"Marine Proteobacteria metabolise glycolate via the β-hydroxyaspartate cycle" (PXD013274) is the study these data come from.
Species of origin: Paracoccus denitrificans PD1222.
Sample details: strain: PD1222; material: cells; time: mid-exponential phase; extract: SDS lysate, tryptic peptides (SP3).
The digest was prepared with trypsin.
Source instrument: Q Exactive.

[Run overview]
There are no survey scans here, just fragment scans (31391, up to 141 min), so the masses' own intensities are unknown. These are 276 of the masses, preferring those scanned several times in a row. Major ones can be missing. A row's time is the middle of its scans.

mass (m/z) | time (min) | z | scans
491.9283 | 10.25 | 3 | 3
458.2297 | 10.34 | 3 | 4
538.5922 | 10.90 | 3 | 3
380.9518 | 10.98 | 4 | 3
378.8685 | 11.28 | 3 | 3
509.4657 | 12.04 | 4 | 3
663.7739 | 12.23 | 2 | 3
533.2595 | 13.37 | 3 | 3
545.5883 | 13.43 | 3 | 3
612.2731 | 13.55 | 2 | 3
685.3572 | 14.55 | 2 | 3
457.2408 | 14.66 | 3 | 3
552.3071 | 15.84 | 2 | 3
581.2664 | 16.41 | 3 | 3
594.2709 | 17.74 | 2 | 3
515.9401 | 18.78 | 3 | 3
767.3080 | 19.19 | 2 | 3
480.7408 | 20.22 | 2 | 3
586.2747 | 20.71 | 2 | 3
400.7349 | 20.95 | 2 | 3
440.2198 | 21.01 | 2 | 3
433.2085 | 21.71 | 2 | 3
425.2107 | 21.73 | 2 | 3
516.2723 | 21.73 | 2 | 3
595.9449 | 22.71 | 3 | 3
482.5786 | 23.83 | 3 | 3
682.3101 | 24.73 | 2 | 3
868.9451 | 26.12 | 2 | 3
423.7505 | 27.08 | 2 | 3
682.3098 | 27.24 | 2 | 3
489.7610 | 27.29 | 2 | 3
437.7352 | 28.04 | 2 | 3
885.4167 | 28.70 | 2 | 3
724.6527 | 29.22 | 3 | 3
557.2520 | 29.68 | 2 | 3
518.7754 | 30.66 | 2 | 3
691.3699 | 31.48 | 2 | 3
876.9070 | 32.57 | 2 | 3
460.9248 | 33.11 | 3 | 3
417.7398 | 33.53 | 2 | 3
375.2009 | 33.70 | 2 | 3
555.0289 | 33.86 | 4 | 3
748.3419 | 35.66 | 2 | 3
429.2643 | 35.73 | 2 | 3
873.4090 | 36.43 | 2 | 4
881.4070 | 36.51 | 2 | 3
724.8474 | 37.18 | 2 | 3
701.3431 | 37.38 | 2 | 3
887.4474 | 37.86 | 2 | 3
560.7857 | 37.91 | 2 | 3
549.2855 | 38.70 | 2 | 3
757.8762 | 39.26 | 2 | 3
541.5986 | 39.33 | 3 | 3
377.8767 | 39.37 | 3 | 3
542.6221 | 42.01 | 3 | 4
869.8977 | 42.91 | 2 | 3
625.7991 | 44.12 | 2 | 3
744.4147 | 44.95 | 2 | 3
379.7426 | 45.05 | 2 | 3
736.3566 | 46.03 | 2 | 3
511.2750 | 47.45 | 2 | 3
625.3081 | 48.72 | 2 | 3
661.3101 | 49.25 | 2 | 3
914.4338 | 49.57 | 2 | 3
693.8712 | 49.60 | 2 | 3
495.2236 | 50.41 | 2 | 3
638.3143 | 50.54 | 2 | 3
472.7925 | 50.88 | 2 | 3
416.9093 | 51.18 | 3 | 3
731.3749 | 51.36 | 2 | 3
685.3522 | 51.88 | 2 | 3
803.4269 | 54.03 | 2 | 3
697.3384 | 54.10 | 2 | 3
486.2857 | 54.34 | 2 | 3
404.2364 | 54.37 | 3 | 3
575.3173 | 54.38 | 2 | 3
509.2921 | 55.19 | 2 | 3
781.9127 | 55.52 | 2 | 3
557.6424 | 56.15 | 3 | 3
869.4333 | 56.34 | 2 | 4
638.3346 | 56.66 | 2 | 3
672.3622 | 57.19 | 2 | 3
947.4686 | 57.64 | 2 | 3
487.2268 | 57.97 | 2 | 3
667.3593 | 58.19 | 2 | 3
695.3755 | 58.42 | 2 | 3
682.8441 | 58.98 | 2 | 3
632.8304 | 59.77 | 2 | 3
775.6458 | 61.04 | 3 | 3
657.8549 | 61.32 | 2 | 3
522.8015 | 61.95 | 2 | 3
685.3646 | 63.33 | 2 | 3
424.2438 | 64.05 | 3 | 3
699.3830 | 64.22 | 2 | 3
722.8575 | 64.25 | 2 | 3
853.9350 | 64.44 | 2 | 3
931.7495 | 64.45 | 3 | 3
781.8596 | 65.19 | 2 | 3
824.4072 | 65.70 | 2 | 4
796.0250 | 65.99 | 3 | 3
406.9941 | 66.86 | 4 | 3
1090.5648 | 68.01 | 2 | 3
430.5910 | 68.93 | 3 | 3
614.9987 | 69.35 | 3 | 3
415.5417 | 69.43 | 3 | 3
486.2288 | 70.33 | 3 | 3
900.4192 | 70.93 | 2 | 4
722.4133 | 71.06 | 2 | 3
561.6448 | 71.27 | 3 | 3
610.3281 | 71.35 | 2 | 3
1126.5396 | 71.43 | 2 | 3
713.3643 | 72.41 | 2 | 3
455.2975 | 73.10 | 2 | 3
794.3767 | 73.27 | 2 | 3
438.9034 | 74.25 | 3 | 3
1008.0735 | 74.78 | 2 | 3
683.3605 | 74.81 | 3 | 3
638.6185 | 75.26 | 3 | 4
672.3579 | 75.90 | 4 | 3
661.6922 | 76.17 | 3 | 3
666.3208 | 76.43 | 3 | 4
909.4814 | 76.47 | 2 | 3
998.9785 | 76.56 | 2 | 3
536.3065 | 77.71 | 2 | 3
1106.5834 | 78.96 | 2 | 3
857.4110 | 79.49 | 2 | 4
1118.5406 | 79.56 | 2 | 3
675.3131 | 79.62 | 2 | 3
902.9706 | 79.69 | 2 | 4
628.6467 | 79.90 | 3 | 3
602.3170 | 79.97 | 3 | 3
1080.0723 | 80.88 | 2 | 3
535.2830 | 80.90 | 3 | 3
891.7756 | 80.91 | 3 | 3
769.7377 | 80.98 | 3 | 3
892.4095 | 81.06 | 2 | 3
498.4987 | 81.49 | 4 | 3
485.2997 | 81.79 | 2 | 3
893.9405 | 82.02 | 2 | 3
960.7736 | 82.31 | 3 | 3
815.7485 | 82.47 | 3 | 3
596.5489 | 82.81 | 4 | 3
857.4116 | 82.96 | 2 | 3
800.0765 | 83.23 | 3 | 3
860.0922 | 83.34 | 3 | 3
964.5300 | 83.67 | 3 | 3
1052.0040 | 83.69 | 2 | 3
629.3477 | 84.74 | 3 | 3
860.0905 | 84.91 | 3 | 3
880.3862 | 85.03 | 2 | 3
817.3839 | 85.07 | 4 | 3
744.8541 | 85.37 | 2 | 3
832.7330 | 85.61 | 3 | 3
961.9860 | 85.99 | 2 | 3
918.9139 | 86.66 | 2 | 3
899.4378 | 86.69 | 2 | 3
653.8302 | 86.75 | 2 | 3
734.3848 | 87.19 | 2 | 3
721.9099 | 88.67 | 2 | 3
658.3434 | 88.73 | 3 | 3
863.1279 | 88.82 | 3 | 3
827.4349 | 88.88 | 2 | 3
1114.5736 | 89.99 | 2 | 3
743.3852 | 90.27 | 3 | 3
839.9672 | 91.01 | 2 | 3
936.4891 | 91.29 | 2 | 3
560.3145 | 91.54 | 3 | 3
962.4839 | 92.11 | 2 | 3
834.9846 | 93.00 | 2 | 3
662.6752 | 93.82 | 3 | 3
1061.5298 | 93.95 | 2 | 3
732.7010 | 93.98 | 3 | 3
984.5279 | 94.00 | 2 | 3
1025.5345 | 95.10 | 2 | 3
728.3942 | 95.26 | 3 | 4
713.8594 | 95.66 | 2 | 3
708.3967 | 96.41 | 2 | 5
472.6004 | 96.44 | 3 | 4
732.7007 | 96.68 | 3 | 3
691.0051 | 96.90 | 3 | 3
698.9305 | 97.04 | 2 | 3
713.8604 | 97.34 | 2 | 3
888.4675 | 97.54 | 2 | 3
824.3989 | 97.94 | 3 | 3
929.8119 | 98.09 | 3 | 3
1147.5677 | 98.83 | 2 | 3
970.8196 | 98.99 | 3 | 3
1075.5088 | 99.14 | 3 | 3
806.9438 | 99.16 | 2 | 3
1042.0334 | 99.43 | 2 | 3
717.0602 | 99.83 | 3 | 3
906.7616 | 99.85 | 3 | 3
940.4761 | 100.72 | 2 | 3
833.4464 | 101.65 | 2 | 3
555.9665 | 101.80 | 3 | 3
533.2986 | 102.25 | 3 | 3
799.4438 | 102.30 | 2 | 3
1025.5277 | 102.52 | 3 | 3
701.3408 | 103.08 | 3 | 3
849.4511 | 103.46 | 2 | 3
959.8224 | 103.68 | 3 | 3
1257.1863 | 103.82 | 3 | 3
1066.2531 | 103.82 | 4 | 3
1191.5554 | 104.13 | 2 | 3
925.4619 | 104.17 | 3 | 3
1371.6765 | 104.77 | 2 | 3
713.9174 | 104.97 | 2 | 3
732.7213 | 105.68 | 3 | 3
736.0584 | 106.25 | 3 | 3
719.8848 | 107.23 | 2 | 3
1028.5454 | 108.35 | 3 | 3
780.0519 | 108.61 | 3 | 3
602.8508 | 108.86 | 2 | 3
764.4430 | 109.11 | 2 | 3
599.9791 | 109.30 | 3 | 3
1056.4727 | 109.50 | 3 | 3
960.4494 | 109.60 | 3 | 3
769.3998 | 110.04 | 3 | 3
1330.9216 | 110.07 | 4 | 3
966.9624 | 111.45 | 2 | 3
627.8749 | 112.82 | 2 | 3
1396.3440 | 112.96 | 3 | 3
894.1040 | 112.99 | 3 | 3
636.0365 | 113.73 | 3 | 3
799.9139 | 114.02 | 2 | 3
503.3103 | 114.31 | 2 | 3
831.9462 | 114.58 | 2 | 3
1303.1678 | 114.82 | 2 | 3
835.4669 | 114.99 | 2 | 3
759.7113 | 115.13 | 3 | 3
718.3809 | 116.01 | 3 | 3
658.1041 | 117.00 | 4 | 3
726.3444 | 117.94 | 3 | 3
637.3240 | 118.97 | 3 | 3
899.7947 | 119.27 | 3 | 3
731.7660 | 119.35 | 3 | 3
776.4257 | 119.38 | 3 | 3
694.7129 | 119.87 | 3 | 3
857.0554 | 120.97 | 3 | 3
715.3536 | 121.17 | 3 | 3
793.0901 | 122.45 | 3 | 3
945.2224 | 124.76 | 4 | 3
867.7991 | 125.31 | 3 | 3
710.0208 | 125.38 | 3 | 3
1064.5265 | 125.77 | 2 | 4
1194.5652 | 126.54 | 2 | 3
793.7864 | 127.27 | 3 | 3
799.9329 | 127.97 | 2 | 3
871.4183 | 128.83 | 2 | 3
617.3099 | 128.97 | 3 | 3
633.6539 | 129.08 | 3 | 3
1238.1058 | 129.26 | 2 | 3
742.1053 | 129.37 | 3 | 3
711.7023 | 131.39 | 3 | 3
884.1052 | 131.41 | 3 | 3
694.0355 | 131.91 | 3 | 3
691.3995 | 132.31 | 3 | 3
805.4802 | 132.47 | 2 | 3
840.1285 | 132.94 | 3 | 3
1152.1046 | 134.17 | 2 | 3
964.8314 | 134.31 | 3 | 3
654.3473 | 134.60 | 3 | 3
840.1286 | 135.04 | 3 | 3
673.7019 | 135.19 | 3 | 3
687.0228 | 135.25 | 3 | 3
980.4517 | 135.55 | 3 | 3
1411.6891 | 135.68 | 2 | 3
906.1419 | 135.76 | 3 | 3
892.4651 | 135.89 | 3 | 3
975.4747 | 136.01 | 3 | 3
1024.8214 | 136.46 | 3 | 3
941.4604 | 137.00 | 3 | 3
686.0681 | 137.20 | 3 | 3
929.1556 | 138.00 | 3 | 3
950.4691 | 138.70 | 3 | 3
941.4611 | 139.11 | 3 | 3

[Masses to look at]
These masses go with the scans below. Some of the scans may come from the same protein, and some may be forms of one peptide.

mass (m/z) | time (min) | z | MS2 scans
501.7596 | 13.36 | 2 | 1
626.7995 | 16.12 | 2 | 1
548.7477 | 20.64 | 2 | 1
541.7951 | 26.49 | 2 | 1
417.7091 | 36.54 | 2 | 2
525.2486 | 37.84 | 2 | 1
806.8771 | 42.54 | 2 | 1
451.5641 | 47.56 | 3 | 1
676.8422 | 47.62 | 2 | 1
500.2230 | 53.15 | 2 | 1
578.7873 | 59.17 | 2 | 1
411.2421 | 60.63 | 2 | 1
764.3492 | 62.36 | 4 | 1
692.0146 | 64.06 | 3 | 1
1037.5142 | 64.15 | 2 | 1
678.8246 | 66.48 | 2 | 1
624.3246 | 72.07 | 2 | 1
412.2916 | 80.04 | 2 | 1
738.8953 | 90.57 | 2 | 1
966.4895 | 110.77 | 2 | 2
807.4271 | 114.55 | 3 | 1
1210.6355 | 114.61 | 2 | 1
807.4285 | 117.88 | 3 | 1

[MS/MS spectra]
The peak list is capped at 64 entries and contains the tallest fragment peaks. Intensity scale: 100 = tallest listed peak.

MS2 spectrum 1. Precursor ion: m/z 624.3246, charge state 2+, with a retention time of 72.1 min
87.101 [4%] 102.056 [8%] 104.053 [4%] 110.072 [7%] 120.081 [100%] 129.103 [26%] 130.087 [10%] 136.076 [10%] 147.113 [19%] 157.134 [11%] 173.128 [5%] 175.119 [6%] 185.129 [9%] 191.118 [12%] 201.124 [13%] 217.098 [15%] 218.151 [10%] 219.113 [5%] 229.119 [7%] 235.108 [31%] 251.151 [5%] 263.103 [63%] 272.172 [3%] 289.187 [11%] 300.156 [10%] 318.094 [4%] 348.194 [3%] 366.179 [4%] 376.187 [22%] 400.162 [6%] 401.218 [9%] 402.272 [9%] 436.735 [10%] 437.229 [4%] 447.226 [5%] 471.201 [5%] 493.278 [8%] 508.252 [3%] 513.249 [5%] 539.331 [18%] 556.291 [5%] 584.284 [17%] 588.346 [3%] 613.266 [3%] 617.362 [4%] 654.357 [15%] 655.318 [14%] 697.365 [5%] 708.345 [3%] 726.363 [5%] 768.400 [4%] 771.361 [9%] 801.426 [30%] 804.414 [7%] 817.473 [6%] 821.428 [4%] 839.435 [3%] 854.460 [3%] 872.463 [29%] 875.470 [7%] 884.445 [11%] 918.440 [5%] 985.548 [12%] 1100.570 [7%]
Candidate: FDLAFDHLAAK
ID confidence: 99%
From: Outer membrane protein assembly factor BamD (bamD, A1BAK5)
Ions assigned:
147.113 → y1
218.151 → y2
289.187 → y3
402.272 → y4
539.331 → y5
654.357 → y6
801.426 → y7
401.218 → y7^2+
872.463 → y8
436.735 → y8^2+
985.548 → y9
493.278 → y9^2+
1100.570 → y10
263.103 → b2
376.187 → b3
447.226 → b4
129.103 → y1-H2O
130.087 → y1-NH3
201.124 → y2-NH3
854.460 → y8-H2O
235.108 → a2
348.194 → a3
157.134 → int. LA-CO
185.129 → int. LA
191.118 → int. AF-CO
219.113 → int. AF
229.119 → int. DL
251.151 → int. HL
300.156 → int. DLA
366.179 → int. DHL
400.162 → int. FDH
471.201 → int. AFDH
513.249 → int. FDHL
110.072 → H immonium
120.081 → F immonium

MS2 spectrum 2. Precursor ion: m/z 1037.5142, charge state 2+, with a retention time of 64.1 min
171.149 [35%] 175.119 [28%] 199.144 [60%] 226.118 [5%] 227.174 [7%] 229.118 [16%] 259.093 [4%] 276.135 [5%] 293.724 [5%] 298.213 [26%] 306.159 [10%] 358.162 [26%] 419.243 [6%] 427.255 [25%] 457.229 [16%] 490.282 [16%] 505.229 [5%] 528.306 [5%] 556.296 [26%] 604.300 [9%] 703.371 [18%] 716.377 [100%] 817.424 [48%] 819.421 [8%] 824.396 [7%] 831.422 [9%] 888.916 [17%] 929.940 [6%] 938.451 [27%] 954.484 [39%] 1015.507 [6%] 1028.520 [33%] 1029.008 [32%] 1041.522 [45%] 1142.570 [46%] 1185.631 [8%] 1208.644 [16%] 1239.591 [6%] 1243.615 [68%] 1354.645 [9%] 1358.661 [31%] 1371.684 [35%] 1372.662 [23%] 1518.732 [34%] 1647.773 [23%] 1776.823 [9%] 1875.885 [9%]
Candidate: VVVEEFQTTSHTPEALMR
ID confidence: 99%
From: Outer membrane protein assembly factor BamD (bamD, A1BAK5)
Ions assigned:
175.119 → y1
306.159 → y2
419.243 → y3
490.282 → y4
716.377 → y6
817.424 → y7
954.484 → y8
1041.522 → y9
1142.570 → y10
1243.615 → y11
1371.684 → y12
1518.732 → y13
1647.773 → y14
824.396 → y14^2+
1776.823 → y15
888.916 → y15^2+
1875.885 → y16
938.451 → y16^2+
199.144 → b2
298.213 → b3
427.255 → b4
556.296 → b5
703.371 → b6
831.422 → b7
1358.661 → b12
1354.645 → y12-NH3
929.940 → y16-NH3^2+
1015.507 → b9-H2O
1239.591 → b11-H2O
171.149 → a2
528.306 → a5
1028.520 → p-H2O^2+
1029.008 → p-NH3^2+
229.118 → int. VE
259.093 → int. EE
276.135 → int. FQ
358.162 → int. VEE
457.229 → int. VVEE
505.229 → int. VEEF

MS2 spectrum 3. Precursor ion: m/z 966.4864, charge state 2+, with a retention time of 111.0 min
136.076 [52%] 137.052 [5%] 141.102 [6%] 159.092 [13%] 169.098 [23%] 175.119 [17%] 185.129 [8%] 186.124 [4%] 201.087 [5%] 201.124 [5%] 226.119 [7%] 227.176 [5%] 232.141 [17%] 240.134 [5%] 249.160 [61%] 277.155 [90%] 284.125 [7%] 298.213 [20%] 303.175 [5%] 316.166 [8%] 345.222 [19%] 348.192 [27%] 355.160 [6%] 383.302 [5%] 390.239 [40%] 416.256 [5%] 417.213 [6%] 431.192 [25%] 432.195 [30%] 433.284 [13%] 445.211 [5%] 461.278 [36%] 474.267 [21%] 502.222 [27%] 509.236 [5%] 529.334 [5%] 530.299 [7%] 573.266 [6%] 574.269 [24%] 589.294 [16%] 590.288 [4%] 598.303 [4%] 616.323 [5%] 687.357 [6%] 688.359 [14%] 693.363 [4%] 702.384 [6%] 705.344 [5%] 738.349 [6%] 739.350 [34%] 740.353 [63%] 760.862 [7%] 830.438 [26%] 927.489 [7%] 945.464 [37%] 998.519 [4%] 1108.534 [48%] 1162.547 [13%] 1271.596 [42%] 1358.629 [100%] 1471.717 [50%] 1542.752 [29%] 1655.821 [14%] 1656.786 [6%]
Candidate: YLLALSYYDQIDEIGR
ID confidence: 90%
From: Outer membrane protein assembly factor BamD (bamD, A1BAK5)
Ions assigned:
175.119 → y1
232.141 → y2
345.222 → y3
474.267 → y4
589.294 → y5
702.384 → y6
830.438 → y7
945.464 → y8
1108.534 → y9
1271.596 → y10
1358.629 → y11
1471.717 → y12
1542.752 → y13
1655.821 → y14
277.155 → b2
390.239 → b3
461.278 → b4
249.160 → a2
433.284 → a4
185.129 → int. LA
201.124 → int. LS
227.176 → int. LL
298.213 → int. LLA
136.076 → Y immonium

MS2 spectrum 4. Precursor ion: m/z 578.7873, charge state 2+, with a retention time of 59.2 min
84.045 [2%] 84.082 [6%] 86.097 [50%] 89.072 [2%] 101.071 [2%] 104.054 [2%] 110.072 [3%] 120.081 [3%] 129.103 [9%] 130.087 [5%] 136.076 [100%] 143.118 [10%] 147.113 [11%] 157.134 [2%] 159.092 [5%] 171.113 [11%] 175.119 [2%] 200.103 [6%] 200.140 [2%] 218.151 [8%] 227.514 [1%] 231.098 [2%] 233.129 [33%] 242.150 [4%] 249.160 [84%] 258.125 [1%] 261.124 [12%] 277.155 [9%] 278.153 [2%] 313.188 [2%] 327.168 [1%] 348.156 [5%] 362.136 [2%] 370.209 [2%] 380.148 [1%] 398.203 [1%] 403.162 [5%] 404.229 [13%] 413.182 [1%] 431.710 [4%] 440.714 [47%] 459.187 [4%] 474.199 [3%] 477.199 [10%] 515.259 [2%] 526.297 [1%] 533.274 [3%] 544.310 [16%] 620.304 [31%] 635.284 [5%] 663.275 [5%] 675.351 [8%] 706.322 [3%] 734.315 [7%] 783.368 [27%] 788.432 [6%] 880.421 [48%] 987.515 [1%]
Candidate: LYPYSEWAK
ID confidence: 99%
From: Outer membrane protein assembly factor BamD (bamD, A1BAK5)
Ions assigned:
147.113 → y1
218.151 → y2
404.229 → y3
533.274 → y4
620.304 → y5
783.368 → y6
880.421 → y7
440.714 → y7^2+
277.155 → b2
129.103 → y1-H2O
130.087 → y1-NH3
200.140 → y2-H2O
515.259 → y4-H2O
431.710 → y7-H2O^2+
249.160 → a2
233.129 → int. YP-CO
258.125 → int. WA
261.124 → int. YP
348.156 → int. PYS
362.136 → int. YSE-H2O
380.148 → int. YSE
403.162 → int. SEW
474.199 → int. SEWA
477.199 → int. PYSE
663.275 → int. PYSEW
734.315 → int. PYSEWA
84.045 → E-H2O immonium
84.082 → K-NH3 immonium
86.097 → L/I immonium
136.076 → Y immonium
159.092 → W immonium

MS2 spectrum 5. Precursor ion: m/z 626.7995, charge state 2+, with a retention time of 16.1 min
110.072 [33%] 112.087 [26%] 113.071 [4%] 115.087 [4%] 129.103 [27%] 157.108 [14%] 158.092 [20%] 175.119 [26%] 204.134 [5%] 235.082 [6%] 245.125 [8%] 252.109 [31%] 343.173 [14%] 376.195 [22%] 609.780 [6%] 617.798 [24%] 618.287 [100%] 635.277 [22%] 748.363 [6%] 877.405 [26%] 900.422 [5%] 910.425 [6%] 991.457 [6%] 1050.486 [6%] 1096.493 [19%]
Candidate: RGEYELENSR
ID confidence: 99%
From: Outer membrane protein assembly factor BamD (bamD, A1BAK5)
Ions assigned:
175.119 → y1
376.195 → y3
910.425 → y7
1096.493 → y9
343.173 → b3
635.277 → b5
748.363 → b6
877.405 → b7
991.457 → b8
157.108 → y1-H2O
158.092 → y1-NH3
245.125 → y2-NH3
617.798 → p-H2O^2+
618.287 → p-NH3^2+
112.087 → R-NH3 immonium

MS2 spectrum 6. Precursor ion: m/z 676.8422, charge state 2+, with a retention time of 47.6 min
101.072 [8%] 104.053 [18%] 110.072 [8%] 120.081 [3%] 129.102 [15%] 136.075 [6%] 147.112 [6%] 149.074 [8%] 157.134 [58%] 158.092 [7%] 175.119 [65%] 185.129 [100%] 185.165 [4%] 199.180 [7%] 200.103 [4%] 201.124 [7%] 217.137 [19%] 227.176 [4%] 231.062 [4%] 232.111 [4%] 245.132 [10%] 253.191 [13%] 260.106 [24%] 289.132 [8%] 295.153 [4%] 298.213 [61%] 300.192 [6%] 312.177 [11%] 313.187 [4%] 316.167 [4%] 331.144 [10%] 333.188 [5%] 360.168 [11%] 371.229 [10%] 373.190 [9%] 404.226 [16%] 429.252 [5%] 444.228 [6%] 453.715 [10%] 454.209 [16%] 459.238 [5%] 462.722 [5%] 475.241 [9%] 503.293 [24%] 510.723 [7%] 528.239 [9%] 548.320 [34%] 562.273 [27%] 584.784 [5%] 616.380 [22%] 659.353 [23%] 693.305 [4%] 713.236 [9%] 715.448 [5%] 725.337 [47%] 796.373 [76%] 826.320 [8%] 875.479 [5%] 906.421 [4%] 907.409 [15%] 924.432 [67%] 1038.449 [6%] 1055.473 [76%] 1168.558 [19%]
Candidate: ALIMQAYSYHR
ID confidence: 99%
From: Outer membrane protein assembly factor BamD (bamD, A1BAK5)
Ions assigned:
175.119 → y1
312.177 → y2
475.241 → y3
562.273 → y4
725.337 → y5
796.373 → y6
924.432 → y7
462.722 → y7^2+
1055.473 → y8
528.239 → y8^2+
1168.558 → y9
584.784 → y9^2+
185.129 → b2
298.213 → b3
429.252 → b4
158.092 → y1-NH3
295.153 → y2-NH3
906.421 → y7-H2O
907.409 → y7-NH3
453.715 → y7-H2O^2+
454.209 → y7-NH3^2+
1038.449 → y8-NH3
157.134 → a2
199.180 → int. LI-CO
200.103 → int. QA
217.137 → int. IM-CO
227.176 → int. LI
232.111 → int. MQ-CO
245.132 → int. IM
260.106 → int. MQ
331.144 → int. MQA
373.190 → int. IMQ
444.228 → int. IMQA
101.072 → Q immonium
104.053 → M immonium
110.072 → H immonium
136.075 → Y immonium

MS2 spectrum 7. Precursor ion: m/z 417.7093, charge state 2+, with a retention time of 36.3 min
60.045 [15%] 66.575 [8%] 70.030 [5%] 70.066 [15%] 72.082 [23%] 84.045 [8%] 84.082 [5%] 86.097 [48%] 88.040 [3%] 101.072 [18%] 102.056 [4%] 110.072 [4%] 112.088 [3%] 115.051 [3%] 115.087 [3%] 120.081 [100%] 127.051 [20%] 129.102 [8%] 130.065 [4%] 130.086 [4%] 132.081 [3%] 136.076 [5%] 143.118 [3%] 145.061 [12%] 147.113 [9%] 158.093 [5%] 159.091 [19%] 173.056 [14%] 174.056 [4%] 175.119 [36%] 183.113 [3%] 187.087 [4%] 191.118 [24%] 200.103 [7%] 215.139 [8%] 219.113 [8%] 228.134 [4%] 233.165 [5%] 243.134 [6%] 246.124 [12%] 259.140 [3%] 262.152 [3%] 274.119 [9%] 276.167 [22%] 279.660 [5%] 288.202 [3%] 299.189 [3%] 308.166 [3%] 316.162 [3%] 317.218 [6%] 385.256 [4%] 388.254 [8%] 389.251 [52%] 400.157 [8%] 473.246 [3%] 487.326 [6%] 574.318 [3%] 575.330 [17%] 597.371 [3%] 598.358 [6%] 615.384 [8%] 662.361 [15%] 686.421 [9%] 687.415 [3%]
Candidate: GDSWLTR
ID confidence: 98%
From: Outer membrane protein assembly factor BamD (bamD, A1BAK5)
Ions assigned:
175.119 → y1
276.167 → y2
389.251 → y3
575.330 → y4
662.361 → y5
173.056 → b2
158.093 → y1-NH3
259.140 → y2-NH3
145.061 → a2
60.045 → S immonium
86.097 → L/I immonium
88.040 → D immonium
112.088 → R-NH3 immonium
159.091 → W immonium

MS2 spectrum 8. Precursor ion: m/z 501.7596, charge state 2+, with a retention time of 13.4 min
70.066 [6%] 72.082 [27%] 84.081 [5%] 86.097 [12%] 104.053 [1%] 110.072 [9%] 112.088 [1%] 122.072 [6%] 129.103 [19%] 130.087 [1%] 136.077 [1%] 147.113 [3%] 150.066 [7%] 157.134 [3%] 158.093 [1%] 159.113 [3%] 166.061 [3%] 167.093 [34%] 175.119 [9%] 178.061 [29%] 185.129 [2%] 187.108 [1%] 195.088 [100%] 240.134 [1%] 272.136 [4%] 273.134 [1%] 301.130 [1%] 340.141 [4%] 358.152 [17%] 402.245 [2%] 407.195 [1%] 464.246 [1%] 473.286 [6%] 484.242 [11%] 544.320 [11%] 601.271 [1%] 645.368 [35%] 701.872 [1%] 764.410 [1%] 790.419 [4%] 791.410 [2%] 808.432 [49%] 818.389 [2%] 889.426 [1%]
Candidate: GHYTAAINR
ID confidence: 99%
From: Outer membrane protein assembly factor BamD (bamD, A1BAK5)
Ions assigned:
175.119 → y1
402.245 → y3
473.286 → y4
544.320 → y5
645.368 → y6
808.432 → y7
195.088 → b2
358.152 → b3
601.271 → b6
158.093 → y1-NH3
272.136 → y2-NH3
790.419 → y7-H2O
791.410 → y7-NH3
464.246 → y8-H2O^2+
340.141 → b3-H2O
167.093 → a2
157.134 → int. AI-CO
185.129 → int. AI
273.134 → int. HY-CO
301.130 → int. HY
407.195 → int. YTAA
86.097 → L/I immonium
110.072 → H immonium
112.088 → R-NH3 immonium
136.077 → Y immonium

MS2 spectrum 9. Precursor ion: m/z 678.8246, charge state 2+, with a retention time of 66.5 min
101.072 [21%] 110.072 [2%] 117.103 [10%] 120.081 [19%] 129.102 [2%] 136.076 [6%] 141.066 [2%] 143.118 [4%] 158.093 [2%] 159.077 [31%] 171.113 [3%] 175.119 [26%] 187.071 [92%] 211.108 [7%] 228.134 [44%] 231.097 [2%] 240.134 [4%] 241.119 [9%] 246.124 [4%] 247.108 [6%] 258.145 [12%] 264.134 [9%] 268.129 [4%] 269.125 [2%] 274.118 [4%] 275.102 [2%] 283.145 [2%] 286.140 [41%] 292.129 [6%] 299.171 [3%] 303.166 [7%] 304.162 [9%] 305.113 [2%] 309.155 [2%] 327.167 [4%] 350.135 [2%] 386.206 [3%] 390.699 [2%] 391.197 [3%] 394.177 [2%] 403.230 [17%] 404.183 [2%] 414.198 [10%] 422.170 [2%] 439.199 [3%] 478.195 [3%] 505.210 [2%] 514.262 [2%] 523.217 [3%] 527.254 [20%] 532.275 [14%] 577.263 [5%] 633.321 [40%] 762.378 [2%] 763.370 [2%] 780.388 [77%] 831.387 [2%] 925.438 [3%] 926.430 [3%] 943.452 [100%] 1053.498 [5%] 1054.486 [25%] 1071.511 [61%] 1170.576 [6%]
Candidate: DAVQYFTEVER
ID confidence: 99%
From: Outer membrane protein assembly factor BamD (bamD, A1BAK5)
Ions assigned:
175.119 → y1
304.162 → y2
403.230 → y3
532.275 → y4
633.321 → y5
780.388 → y6
390.699 → y6^2+
943.452 → y7
1071.511 → y8
1170.576 → y9
187.071 → b2
286.140 → b3
414.198 → b4
577.263 → b5
1053.498 → b9
158.093 → y1-NH3
386.206 → y3-NH3
514.262 → y4-H2O
762.378 → y6-H2O
763.370 → y6-NH3
925.438 → y7-H2O
926.430 → y7-NH3
1054.486 → y8-NH3
527.254 → y8-H2O^2+
268.129 → b3-H2O
159.077 → a2
258.145 → a3
143.118 → int. AV-CO
171.113 → int. AV
228.134 → int. VQ
231.097 → int. TE
264.134 → int. QY-CO
292.129 → int. QY
299.171 → int. AVQ
391.197 → int. VQY
439.199 → int. QYF
101.072 → Q immonium
120.081 → F immonium
136.076 → Y immonium

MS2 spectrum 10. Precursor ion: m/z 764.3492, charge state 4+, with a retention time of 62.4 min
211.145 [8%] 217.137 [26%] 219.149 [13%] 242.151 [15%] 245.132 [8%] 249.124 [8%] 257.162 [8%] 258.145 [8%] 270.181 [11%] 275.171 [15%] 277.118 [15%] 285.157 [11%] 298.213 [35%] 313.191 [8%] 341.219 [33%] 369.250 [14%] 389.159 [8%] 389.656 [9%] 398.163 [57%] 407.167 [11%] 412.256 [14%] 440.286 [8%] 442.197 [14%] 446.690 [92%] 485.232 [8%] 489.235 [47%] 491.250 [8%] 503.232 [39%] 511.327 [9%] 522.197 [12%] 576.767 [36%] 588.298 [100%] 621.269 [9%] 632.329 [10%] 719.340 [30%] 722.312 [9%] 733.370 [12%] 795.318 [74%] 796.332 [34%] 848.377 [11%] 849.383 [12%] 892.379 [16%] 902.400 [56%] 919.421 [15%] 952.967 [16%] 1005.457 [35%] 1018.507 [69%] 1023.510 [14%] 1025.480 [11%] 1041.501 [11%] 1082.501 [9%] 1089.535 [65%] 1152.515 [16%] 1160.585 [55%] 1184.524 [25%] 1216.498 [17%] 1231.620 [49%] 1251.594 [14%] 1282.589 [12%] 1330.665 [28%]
Candidate: GAHGHGYDPIFVPDGHDVTYAEMPSEQK
ID confidence: 90%
From: dITP/XTP pyrophosphatase (Pden_0011, A1AXY4)
Ions assigned:
275.171 → y2
491.250 → y4
588.298 → y5
719.340 → y6
848.377 → y7
919.421 → y8
1282.589 → y11
902.400 → y16^2+
795.318 → b8
398.163 → b8^2+
892.379 → b9
446.690 → b9^2+
1005.457 → b10
503.232 → b10^2+
1152.515 → b11
576.767 → b11^2+
1251.594 → b12
257.162 → y2-H2O
258.145 → y2-NH3
442.197 → b5-H2O
389.159 → b8-H2O^2+
211.145 → int. PI
407.167 → int. PDGH
489.235 → int. YDPI
522.197 → int. PDGHD
621.269 → int. PDGHDV
849.383 → y7 M+1

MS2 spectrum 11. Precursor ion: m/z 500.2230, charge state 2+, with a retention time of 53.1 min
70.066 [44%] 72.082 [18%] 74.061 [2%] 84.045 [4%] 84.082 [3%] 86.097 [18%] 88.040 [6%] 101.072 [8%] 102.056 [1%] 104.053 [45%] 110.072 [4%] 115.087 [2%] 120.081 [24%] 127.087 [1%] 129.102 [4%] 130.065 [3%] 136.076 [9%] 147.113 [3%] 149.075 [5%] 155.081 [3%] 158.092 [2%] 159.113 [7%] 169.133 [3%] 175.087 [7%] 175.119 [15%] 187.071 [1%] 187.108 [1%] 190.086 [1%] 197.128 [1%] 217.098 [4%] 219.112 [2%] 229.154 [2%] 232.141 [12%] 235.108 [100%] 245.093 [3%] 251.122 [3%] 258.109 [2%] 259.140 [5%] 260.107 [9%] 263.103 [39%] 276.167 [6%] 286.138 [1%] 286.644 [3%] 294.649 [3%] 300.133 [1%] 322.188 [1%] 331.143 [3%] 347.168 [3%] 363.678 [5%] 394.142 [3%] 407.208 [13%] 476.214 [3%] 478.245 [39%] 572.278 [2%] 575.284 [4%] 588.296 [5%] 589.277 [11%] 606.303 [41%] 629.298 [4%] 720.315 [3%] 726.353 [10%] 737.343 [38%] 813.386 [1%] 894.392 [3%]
Candidate: DFMQAMTR
ID confidence: 99%
From: dITP/XTP pyrophosphatase (Pden_0011, A1AXY4)
Ions assigned:
175.119 → y1
276.167 → y2
407.208 → y3
478.245 → y4
606.303 → y5
737.343 → y6
263.103 → b2
394.142 → b3
158.092 → y1-NH3
259.140 → y2-NH3
588.296 → y5-H2O
589.277 → y5-NH3
294.649 → y5-H2O^2+
720.315 → y6-NH3
245.093 → b2-H2O
88.040 → a1
235.108 → a2
260.107 → int. MQ
331.143 → int. MQA
74.061 → T immonium
84.045 → Q-NH3 immonium
101.072 → Q immonium
104.053 → M immonium
120.081 → F immonium

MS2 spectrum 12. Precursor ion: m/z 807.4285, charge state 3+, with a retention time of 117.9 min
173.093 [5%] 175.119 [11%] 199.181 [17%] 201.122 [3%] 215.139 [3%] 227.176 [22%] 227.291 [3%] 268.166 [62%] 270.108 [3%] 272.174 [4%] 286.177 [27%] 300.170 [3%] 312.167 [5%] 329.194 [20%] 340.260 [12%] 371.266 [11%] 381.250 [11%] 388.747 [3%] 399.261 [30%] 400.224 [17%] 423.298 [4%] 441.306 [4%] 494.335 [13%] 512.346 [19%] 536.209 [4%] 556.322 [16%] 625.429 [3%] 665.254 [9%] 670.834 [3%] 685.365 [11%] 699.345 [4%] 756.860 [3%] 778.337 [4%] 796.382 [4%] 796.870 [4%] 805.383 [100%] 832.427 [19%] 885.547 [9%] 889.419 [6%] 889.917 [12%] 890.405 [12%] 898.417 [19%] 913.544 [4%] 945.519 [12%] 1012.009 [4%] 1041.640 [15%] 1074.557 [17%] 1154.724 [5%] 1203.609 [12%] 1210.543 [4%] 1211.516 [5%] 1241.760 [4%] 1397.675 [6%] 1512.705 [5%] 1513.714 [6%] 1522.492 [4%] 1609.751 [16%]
Candidate: ATLILLWPDGHEEIFEGVAPGR
ID confidence: 99%
From: dITP/XTP pyrophosphatase (Pden_0011, A1AXY4)
Ions assigned:
175.119 → y1
329.194 → y3
556.322 → y6
685.365 → y7
832.427 → y8
945.519 → y9
1074.557 → y10
1203.609 → y11
670.834 → y12^2+
1397.675 → y13
699.345 → y13^2+
1512.705 → y14
756.860 → y14^2+
1609.751 → y15
805.383 → y15^2+
898.417 → y16^2+
173.093 → b2
286.177 → b3
399.261 → b4
512.346 → b5
625.429 → b6
312.167 → y3-NH3
796.382 → y15-H2O^2+
796.870 → y15-NH3^2+
889.419 → y16-H2O^2+
889.917 → y16-NH3^2+
268.166 → b3-H2O
381.250 → b4-H2O
494.335 → b5-H2O
371.266 → a4
199.181 → int. LI-CO
215.139 → int. TL
227.176 → int. LI
270.108 → int. PDG
272.174 → int. LW-CO
300.170 → int. LW
340.260 → int. LIL
441.306 → int. TLIL
536.209 → int. PDGHE
665.254 → int. PDGHEE
1513.714 → y14 M+1

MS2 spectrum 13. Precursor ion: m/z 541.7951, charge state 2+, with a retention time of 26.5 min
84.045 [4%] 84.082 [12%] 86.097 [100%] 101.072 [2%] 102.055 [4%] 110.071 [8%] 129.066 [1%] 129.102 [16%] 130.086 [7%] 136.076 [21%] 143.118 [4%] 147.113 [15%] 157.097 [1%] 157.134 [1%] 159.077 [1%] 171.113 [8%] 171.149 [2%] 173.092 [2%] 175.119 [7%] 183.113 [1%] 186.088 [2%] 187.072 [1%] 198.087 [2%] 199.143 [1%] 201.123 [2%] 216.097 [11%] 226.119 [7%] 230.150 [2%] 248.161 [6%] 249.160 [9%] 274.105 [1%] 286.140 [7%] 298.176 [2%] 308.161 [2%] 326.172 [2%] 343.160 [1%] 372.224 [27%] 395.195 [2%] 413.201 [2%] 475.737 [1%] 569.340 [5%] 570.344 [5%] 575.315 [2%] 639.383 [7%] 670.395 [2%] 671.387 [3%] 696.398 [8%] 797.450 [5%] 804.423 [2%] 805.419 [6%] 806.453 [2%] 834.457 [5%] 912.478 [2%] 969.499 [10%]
Candidate: IGDTGPGLPQK
ID confidence: 99%
From: histidine kinase (Pden_0871, A1B0D8)
Ions assigned:
147.113 → y1
372.224 → y3
639.383 → y6
696.398 → y7
797.450 → y8
912.478 → y9
969.499 → y10
171.113 → b2
286.140 → b3
129.102 → y1-H2O
130.086 → y1-NH3
143.118 → a2
159.077 → int. TG
226.119 → int. PQ
274.105 → int. GDT
84.045 → Q-NH3 immonium
84.082 → K-NH3 immonium
86.097 → L/I immonium
101.072 → Q immonium

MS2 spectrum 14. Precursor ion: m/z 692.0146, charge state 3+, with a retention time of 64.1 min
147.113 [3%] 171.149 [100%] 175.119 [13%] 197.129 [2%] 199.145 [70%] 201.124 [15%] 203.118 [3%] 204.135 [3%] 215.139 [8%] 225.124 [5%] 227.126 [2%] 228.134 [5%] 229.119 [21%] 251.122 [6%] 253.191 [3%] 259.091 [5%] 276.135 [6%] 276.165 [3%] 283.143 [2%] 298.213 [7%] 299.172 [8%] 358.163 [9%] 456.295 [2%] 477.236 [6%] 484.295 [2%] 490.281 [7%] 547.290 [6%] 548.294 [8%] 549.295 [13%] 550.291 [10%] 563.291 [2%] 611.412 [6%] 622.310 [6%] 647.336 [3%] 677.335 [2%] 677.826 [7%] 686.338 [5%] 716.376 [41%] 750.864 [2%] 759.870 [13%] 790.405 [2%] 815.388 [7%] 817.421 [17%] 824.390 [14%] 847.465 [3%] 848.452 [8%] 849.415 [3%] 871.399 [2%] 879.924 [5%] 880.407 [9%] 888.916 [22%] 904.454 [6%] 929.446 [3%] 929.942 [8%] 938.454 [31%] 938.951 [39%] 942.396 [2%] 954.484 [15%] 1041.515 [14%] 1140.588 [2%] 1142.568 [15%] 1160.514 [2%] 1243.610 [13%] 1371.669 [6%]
Same neutral mass as scan 2, at another charge and at about the same time. Recurring here: scan 2's y8, y9, y10, y11, y12, y14^2+, y15^2+ and y16^2+.
Candidate: VVVEEFQTTSHTPEALMR
ID confidence: 99%
From: Outer membrane protein assembly factor BamD (bamD, A1BAK5)
Ions assigned:
175.119 → y1
490.281 → y4
716.376 → y6
817.421 → y7
954.484 → y8
1041.515 → y9
1142.568 → y10
1243.610 → y11
622.310 → y11^2+
1371.669 → y12
686.338 → y12^2+
759.870 → y13^2+
824.390 → y14^2+
888.916 → y15^2+
938.454 → y16^2+
199.145 → b2
298.213 → b3
677.335 → y12-H2O^2+
677.826 → y12-NH3^2+
750.864 → y13-H2O^2+
815.388 → y14-H2O^2+
880.407 → y15-NH3^2+
929.446 → y16-H2O^2+
929.942 → y16-NH3^2+
171.149 → a2
201.124 → int. VE-CO
229.119 → int. VE
259.091 → int. EE
276.135 → int. FQ
358.163 → int. VEE
938.951 → y16^2+ M+1

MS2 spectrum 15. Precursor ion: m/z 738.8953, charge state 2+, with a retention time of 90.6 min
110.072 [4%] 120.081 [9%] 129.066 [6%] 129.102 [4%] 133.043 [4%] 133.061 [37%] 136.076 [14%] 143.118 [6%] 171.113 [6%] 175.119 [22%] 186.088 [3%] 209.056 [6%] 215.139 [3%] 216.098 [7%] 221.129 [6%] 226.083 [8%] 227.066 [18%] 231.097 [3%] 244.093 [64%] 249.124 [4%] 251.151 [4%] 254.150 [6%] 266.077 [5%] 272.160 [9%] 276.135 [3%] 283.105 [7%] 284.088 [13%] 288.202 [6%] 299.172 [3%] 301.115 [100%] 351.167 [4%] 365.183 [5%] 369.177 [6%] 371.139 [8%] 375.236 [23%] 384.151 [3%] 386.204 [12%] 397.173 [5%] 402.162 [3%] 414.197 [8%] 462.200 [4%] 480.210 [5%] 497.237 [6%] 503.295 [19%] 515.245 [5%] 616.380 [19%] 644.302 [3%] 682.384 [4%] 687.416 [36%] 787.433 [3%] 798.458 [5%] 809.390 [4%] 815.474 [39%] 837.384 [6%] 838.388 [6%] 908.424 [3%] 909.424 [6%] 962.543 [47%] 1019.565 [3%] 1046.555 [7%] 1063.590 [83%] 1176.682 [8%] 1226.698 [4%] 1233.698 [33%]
Candidate: DQGLTFQALQSLR
ID confidence: 99%
From: Outer membrane protein assembly factor BamD (bamD, A1BAK5)
Ions assigned:
175.119 → y1
288.202 → y2
375.236 → y3
503.295 → y4
616.380 → y5
687.416 → y6
815.474 → y7
962.543 → y8
1063.590 → y9
1176.682 → y10
1233.698 → y11
244.093 → b2
301.115 → b3
414.197 → b4
515.245 → b5
1046.555 → y9-NH3
226.083 → b2-H2O
227.066 → b2-NH3
283.105 → b3-H2O
284.088 → b3-NH3
397.173 → b4-NH3
497.237 → b5-H2O
644.302 → b6-H2O
216.098 → a2
386.204 → a4
143.118 → int. GL-CO
171.113 → int. GL
186.088 → int. QG
215.139 → int. LT
221.129 → int. TF-CO
249.124 → int. TF
254.150 → int. GLT-H2O
272.160 → int. GLT
276.135 → int. FQ
299.172 → int. QGL
120.081 → F immonium

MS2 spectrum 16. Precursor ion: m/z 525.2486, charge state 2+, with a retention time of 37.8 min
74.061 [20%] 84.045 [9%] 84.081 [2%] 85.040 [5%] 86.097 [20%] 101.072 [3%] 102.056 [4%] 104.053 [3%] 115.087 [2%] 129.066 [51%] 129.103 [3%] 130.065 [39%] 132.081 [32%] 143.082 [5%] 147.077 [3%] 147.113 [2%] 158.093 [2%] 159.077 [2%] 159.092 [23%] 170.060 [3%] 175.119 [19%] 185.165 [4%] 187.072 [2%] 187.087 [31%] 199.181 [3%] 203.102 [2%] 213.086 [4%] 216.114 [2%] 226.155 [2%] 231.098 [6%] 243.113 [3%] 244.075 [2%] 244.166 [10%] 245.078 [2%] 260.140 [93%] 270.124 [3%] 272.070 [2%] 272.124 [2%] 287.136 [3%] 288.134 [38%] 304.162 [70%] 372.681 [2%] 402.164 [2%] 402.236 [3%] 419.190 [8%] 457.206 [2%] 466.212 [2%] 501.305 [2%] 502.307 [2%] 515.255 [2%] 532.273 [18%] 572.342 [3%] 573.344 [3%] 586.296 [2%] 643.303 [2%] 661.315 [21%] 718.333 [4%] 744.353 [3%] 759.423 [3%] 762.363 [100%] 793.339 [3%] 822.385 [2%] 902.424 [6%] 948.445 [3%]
Candidate: TWTELDER
ID confidence: 99%
From: dITP/XTP pyrophosphatase (Pden_0011, A1AXY4)
Ions assigned:
175.119 → y1
304.162 → y2
419.190 → y3
532.273 → y4
661.315 → y5
762.363 → y6
948.445 → y7
288.134 → b2
158.093 → y1-NH3
287.136 → y2-NH3
402.164 → y3-NH3
643.303 → y5-H2O
744.353 → y6-H2O
372.681 → y6-H2O^2+
466.212 → y7-NH3^2+
270.124 → b2-H2O
74.061 → a1
260.140 → a2
203.102 → int. TE-CO
213.086 → int. TE-H2O
231.098 → int. TE
245.078 → int. DE
84.045 → E-H2O immonium
86.097 → L/I immonium
102.056 → E immonium
159.092 → W immonium

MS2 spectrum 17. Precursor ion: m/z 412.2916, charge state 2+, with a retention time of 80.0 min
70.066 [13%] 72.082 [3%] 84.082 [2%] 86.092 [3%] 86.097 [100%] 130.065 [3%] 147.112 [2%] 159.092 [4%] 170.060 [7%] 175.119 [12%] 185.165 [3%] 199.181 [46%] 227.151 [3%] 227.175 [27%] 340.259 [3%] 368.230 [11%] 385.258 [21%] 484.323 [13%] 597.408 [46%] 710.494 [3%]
Candidate: LLLVPIR
ID confidence: 99%
From: histidine kinase (Pden_0871, A1B0D8)
Ions assigned:
175.119 → y1
385.258 → y3
484.323 → y4
597.408 → y5
710.494 → y6
227.175 → b2
340.259 → b3
368.230 → y3-NH3
199.181 → a2
70.066 → P immonium
72.082 → V immonium
86.097 → L/I immonium

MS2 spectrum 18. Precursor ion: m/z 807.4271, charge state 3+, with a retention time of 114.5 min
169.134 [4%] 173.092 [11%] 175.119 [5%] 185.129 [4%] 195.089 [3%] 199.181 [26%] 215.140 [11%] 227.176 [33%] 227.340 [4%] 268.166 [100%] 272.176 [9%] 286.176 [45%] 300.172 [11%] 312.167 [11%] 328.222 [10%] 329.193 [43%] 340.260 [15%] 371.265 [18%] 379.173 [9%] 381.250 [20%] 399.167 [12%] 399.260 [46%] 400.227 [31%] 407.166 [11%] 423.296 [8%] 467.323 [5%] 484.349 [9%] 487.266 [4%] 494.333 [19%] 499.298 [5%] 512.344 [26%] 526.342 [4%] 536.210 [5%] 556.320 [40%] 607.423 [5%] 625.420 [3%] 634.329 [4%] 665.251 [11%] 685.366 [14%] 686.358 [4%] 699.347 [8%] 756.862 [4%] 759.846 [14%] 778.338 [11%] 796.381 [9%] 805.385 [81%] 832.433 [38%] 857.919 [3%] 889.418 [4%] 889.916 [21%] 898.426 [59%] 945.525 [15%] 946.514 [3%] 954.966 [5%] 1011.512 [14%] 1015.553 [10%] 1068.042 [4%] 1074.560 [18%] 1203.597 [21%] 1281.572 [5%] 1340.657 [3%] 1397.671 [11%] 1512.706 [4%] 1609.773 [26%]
The same precursor as scan 12, but 3 min earlier. Shared peaks include that scan's y11, y13, y13^2+, y14, y14^2+, y15, y15^2+ and y16^2+.
Candidate: ATLILLWPDGHEEIFEGVAPGR
ID confidence: 99%
From: dITP/XTP pyrophosphatase (Pden_0011, A1AXY4)
Ions assigned:
175.119 → y1
329.193 → y3
400.227 → y4
499.298 → y5
556.320 → y6
685.366 → y7
832.433 → y8
945.525 → y9
1074.560 → y10
1203.597 → y11
1340.657 → y12
1397.671 → y13
699.347 → y13^2+
1512.706 → y14
756.862 → y14^2+
1609.773 → y15
805.385 → y15^2+
898.426 → y16^2+
954.966 → y17^2+
1011.512 → y18^2+
1068.042 → y19^2+
173.092 → b2
286.176 → b3
399.260 → b4
512.344 → b5
312.167 → y3-NH3
796.381 → y15-H2O^2+
889.418 → y16-H2O^2+
889.916 → y16-NH3^2+
268.166 → b3-H2O
381.250 → b4-H2O
494.333 → b5-H2O
607.423 → b6-H2O
371.265 → a4
484.349 → a5
195.089 → int. GH
199.181 → int. LI-CO
215.140 → int. TL
227.176 → int. LI
272.176 → int. LW-CO
300.172 → int. LW
328.222 → int. TLI
340.260 → int. LIL
399.167 → int. WPD
407.166 → int. PDGH
526.342 → int. ILLW
536.210 → int. PDGHE
665.251 → int. PDGHEE

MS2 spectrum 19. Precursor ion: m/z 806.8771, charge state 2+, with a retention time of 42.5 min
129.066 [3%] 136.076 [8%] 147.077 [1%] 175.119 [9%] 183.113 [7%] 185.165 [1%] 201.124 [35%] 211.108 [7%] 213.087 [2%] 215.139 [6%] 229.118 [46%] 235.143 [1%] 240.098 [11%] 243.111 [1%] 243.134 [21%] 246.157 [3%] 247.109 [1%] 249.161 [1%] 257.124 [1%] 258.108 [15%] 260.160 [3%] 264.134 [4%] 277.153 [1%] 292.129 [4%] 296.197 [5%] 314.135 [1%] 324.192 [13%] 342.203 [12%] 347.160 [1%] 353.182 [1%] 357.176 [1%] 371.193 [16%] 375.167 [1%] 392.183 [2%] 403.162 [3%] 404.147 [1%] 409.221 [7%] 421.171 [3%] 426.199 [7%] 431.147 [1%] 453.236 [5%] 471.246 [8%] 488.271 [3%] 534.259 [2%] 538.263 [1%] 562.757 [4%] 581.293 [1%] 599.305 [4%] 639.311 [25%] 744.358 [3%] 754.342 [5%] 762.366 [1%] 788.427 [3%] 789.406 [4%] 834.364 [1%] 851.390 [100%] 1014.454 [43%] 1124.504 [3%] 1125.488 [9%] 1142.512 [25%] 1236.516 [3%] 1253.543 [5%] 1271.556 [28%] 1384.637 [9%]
Candidate: EVIEQYPDTEYAR
ID confidence: 99%
From: Outer membrane protein assembly factor BamD (bamD, A1BAK5)
Ions assigned:
175.119 → y1
246.157 → y2
409.221 → y3
538.263 → y4
639.311 → y5
754.342 → y6
851.390 → y7
426.199 → y7^2+
1014.454 → y8
1142.512 → y9
1271.556 → y10
1384.637 → y11
229.118 → b2
342.203 → b3
471.246 → b4
599.305 → b5
762.366 → b6
834.364 → y7-NH3
1124.504 → y9-H2O
1125.488 → y9-NH3
562.757 → y9-H2O^2+
1253.543 → y10-H2O
211.108 → b2-H2O
324.192 → b3-H2O
453.236 → b4-H2O
581.293 → b5-H2O
744.358 → b6-H2O
201.124 → a2
213.087 → int. PD
215.139 → int. IE-CO
240.098 → int. EQ-H2O
243.134 → int. IE
258.108 → int. EQ
264.134 → int. QY-CO
292.129 → int. QY
314.135 → int. PDT
353.182 → int. IEQ-H2O
371.193 → int. IEQ
403.162 → int. EQY-H2O
421.171 → int. EQY
534.259 → int. IEQY
136.076 → Y immonium

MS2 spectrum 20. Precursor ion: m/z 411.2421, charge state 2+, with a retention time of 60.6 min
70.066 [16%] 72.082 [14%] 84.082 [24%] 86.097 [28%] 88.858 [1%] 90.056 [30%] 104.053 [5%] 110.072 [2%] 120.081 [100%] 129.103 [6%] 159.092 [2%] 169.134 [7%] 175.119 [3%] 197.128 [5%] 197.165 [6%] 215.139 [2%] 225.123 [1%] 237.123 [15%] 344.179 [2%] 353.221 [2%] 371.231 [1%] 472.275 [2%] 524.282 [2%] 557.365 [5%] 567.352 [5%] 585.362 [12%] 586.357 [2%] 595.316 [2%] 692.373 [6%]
Candidate: KLETLFA
ID confidence: 99%
From: dITP/XTP pyrophosphatase (Pden_0011, A1AXY4)
Ions assigned:
90.056 → y1
237.123 → y2
371.231 → b3
472.275 → b4
585.362 → b5
353.221 → b3-H2O
567.352 → b5-H2O
557.365 → a5
197.128 → int. TL-H2O
215.139 → int. TL
344.179 → int. LET
84.082 → K-NH3 immonium
86.097 → L/I immonium
120.081 → F immonium

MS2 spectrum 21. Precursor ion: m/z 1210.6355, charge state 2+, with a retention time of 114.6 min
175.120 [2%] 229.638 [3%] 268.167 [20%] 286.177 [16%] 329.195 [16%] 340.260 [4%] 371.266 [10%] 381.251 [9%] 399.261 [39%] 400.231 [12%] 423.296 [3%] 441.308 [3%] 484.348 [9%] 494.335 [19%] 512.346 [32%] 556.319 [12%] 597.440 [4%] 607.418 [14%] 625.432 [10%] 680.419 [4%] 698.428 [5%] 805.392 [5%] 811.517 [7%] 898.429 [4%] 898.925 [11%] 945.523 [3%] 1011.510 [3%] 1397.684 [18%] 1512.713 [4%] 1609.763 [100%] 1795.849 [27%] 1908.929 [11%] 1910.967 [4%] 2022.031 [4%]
Same neutral mass as scan 18, at another charge and at about the same time. The peaks in common include that scan's y6, y9, y13, y14, y15, y15^2+, y16^2+ and y18^2+.
Candidate: ATLILLWPDGHEEIFEGVAPGR
ID confidence: 99%
From: dITP/XTP pyrophosphatase (Pden_0011, A1AXY4)
Ions assigned:
175.120 → y1
329.195 → y3
400.231 → y4
556.319 → y6
945.523 → y9
1397.684 → y13
1512.713 → y14
1609.763 → y15
805.392 → y15^2+
1795.849 → y16
898.429 → y16^2+
1908.929 → y17
2022.031 → y18
1011.510 → y18^2+
286.177 → b3
399.261 → b4
512.346 → b5
625.432 → b6
811.517 → b7
268.167 → b3-H2O
381.251 → b4-H2O
494.335 → b5-H2O
607.418 → b6-H2O
371.266 → a4
484.348 → a5
597.440 → a6
340.260 → int. LIL
441.308 → int. TLIL

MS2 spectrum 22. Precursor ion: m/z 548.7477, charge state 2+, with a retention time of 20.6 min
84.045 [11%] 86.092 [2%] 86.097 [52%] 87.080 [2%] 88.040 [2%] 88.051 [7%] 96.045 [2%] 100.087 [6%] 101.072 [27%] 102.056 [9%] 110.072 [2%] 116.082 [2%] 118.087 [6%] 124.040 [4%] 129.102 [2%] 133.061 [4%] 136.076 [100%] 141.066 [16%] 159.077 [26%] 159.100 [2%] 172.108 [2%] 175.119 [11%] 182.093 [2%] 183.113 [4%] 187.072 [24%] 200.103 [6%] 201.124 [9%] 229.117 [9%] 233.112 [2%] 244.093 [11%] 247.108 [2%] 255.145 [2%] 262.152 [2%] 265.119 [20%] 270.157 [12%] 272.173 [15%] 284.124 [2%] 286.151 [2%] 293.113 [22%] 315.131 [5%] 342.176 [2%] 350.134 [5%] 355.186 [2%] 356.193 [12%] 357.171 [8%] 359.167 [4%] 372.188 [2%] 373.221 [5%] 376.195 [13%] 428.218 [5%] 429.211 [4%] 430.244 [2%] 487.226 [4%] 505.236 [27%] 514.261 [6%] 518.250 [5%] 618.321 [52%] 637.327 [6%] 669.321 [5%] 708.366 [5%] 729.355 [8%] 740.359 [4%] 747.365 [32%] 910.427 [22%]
Compared with scan 5, the neutral mass is about 156.10 Da lighter. Shared peaks include scan 5's y1, y3 and y7. Shifted by that mass: scan 5's b3 to 187.072 (b2 here).
Candidate: GEYELENSR
ID confidence: 99%
From: Outer membrane protein assembly factor BamD (bamD, A1BAK5)
Ions assigned:
175.119 → y1
262.152 → y2
376.195 → y3
505.236 → y4
618.321 → y5
747.365 → y6
910.427 → y7
187.072 → b2
350.134 → b3
359.167 → y3-NH3
487.226 → y4-H2O
729.355 → y6-H2O
159.077 → a2
244.093 → int. EN
265.119 → int. EY-CO
293.113 → int. EY
84.045 → E-H2O immonium
86.097 → L/I immonium
102.056 → E immonium
136.076 → Y immonium

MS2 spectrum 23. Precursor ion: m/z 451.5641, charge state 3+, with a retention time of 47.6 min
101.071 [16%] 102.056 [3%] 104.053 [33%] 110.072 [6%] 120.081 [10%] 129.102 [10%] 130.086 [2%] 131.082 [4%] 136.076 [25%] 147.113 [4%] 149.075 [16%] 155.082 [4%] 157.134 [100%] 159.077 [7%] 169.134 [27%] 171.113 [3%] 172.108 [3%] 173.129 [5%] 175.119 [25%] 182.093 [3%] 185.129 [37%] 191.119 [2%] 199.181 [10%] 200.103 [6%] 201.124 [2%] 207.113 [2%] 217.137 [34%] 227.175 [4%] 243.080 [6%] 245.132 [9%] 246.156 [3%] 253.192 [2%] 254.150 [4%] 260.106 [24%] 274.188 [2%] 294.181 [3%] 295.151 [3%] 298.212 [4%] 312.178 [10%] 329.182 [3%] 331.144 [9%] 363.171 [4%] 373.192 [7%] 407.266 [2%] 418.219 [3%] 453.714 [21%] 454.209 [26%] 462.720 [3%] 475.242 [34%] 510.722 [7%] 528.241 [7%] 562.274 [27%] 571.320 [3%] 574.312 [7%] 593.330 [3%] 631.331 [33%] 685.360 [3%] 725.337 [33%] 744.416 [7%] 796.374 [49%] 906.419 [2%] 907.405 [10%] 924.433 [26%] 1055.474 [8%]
Same neutral mass as scan 6, in a different charge state and at about the same time. Recurring here: scan 6's y3, y4, y5, y6, y7, y7^2+, y8 and y8^2+.
Candidate: ALIMQAYSYHR
ID confidence: 99%
From: Outer membrane protein assembly factor BamD (bamD, A1BAK5)
Ions assigned:
175.119 → y1
312.178 → y2
475.242 → y3
562.274 → y4
725.337 → y5
363.171 → y5^2+
796.374 → y6
924.433 → y7
462.720 → y7^2+
1055.474 → y8
528.241 → y8^2+
185.129 → b2
298.212 → b3
295.151 → y2-NH3
906.419 → y7-H2O
907.405 → y7-NH3
453.714 → y7-H2O^2+
454.209 → y7-NH3^2+
157.134 → a2
172.108 → int. QA-CO
199.181 → int. LI-CO
200.103 → int. QA
217.137 → int. IM-CO
227.175 → int. LI
245.132 → int. IM
260.106 → int. MQ
331.144 → int. MQA
373.192 → int. IMQ
101.071 → Q immonium
104.053 → M immonium
110.072 → H immonium
136.076 → Y immonium
Looks chimeric with: ASLGVGWGR [z=2] - b2 159.077, b4 329.182, y3 418.219, y5 574.312, y6 631.331, y7 744.416

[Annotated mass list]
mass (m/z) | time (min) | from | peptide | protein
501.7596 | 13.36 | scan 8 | GHYTAAINR | bamD
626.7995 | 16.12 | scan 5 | RGEYELENSR | bamD
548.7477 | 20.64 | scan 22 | GEYELENSR | bamD
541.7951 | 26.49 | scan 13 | IGDTGPGLPQK | histidine kinase (A1B0D8)
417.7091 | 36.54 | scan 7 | GDSWLTR | bamD
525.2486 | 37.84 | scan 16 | TWTELDER | dITP/XTP pyrophosphatase (A1AXY4)
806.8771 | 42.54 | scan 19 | EVIEQYPDTEYAR | bamD
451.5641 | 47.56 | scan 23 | ALIMQAYSYHR | bamD
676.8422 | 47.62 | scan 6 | ALIMQAYSYHR | bamD
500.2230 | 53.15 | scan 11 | DFMQAMTR | dITP/XTP pyrophosphatase (A1AXY4)
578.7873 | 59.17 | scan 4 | LYPYSEWAK | bamD
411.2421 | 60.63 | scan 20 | KLETLFA | dITP/XTP pyrophosphatase (A1AXY4)
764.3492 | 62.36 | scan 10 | GAHGHGYDPIFVPDGHDVTYAEMPSEQK | dITP/XTP pyrophosphatase (A1AXY4)
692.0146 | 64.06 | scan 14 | VVVEEFQTTSHTPEALMR | bamD
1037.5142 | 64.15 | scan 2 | VVVEEFQTTSHTPEALMR | bamD
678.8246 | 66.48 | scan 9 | DAVQYFTEVER | bamD
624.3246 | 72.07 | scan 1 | FDLAFDHLAAK | bamD
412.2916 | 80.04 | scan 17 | LLLVPIR | histidine kinase (A1B0D8)
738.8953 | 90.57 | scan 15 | DQGLTFQALQSLR | bamD
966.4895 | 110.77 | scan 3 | YLLALSYYDQIDEIGR | bamD
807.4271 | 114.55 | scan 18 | ATLILLWPDGHEEIFEGVAPGR | dITP/XTP pyrophosphatase (A1AXY4)
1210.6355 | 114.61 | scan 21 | ATLILLWPDGHEEIFEGVAPGR | dITP/XTP pyrophosphatase (A1AXY4)
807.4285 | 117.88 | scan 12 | ATLILLWPDGHEEIFEGVAPGR | dITP/XTP pyrophosphatase (A1AXY4)

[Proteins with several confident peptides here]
- Scans 1, 2, 3, 4, 5, 6, 7, 8, 9, 14, 15, 19, 22 and 23: 12 peptides of Outer membrane protein assembly factor BamD (bamD, A1BAK5). These scans cover residues 44-53, 57-76, 78-88, 117-158, 164-174, 186-194, 197-214 and 263-269 of its 280 residues.
- Scans 10, 11, 12, 16, 18, 20 and 21: 5 peptides of dITP/XTP pyrophosphatase (Pden_0011, A1AXY4). These scans cover residues 101-116, 128-149, 156-183 and 195-201 of its 201 residues.
- Scans 13 and 17: 2 peptides of histidine kinase (Pden_0871, A1B0D8). These scans cover residues 182-188 and 398-408 of its 478 residues.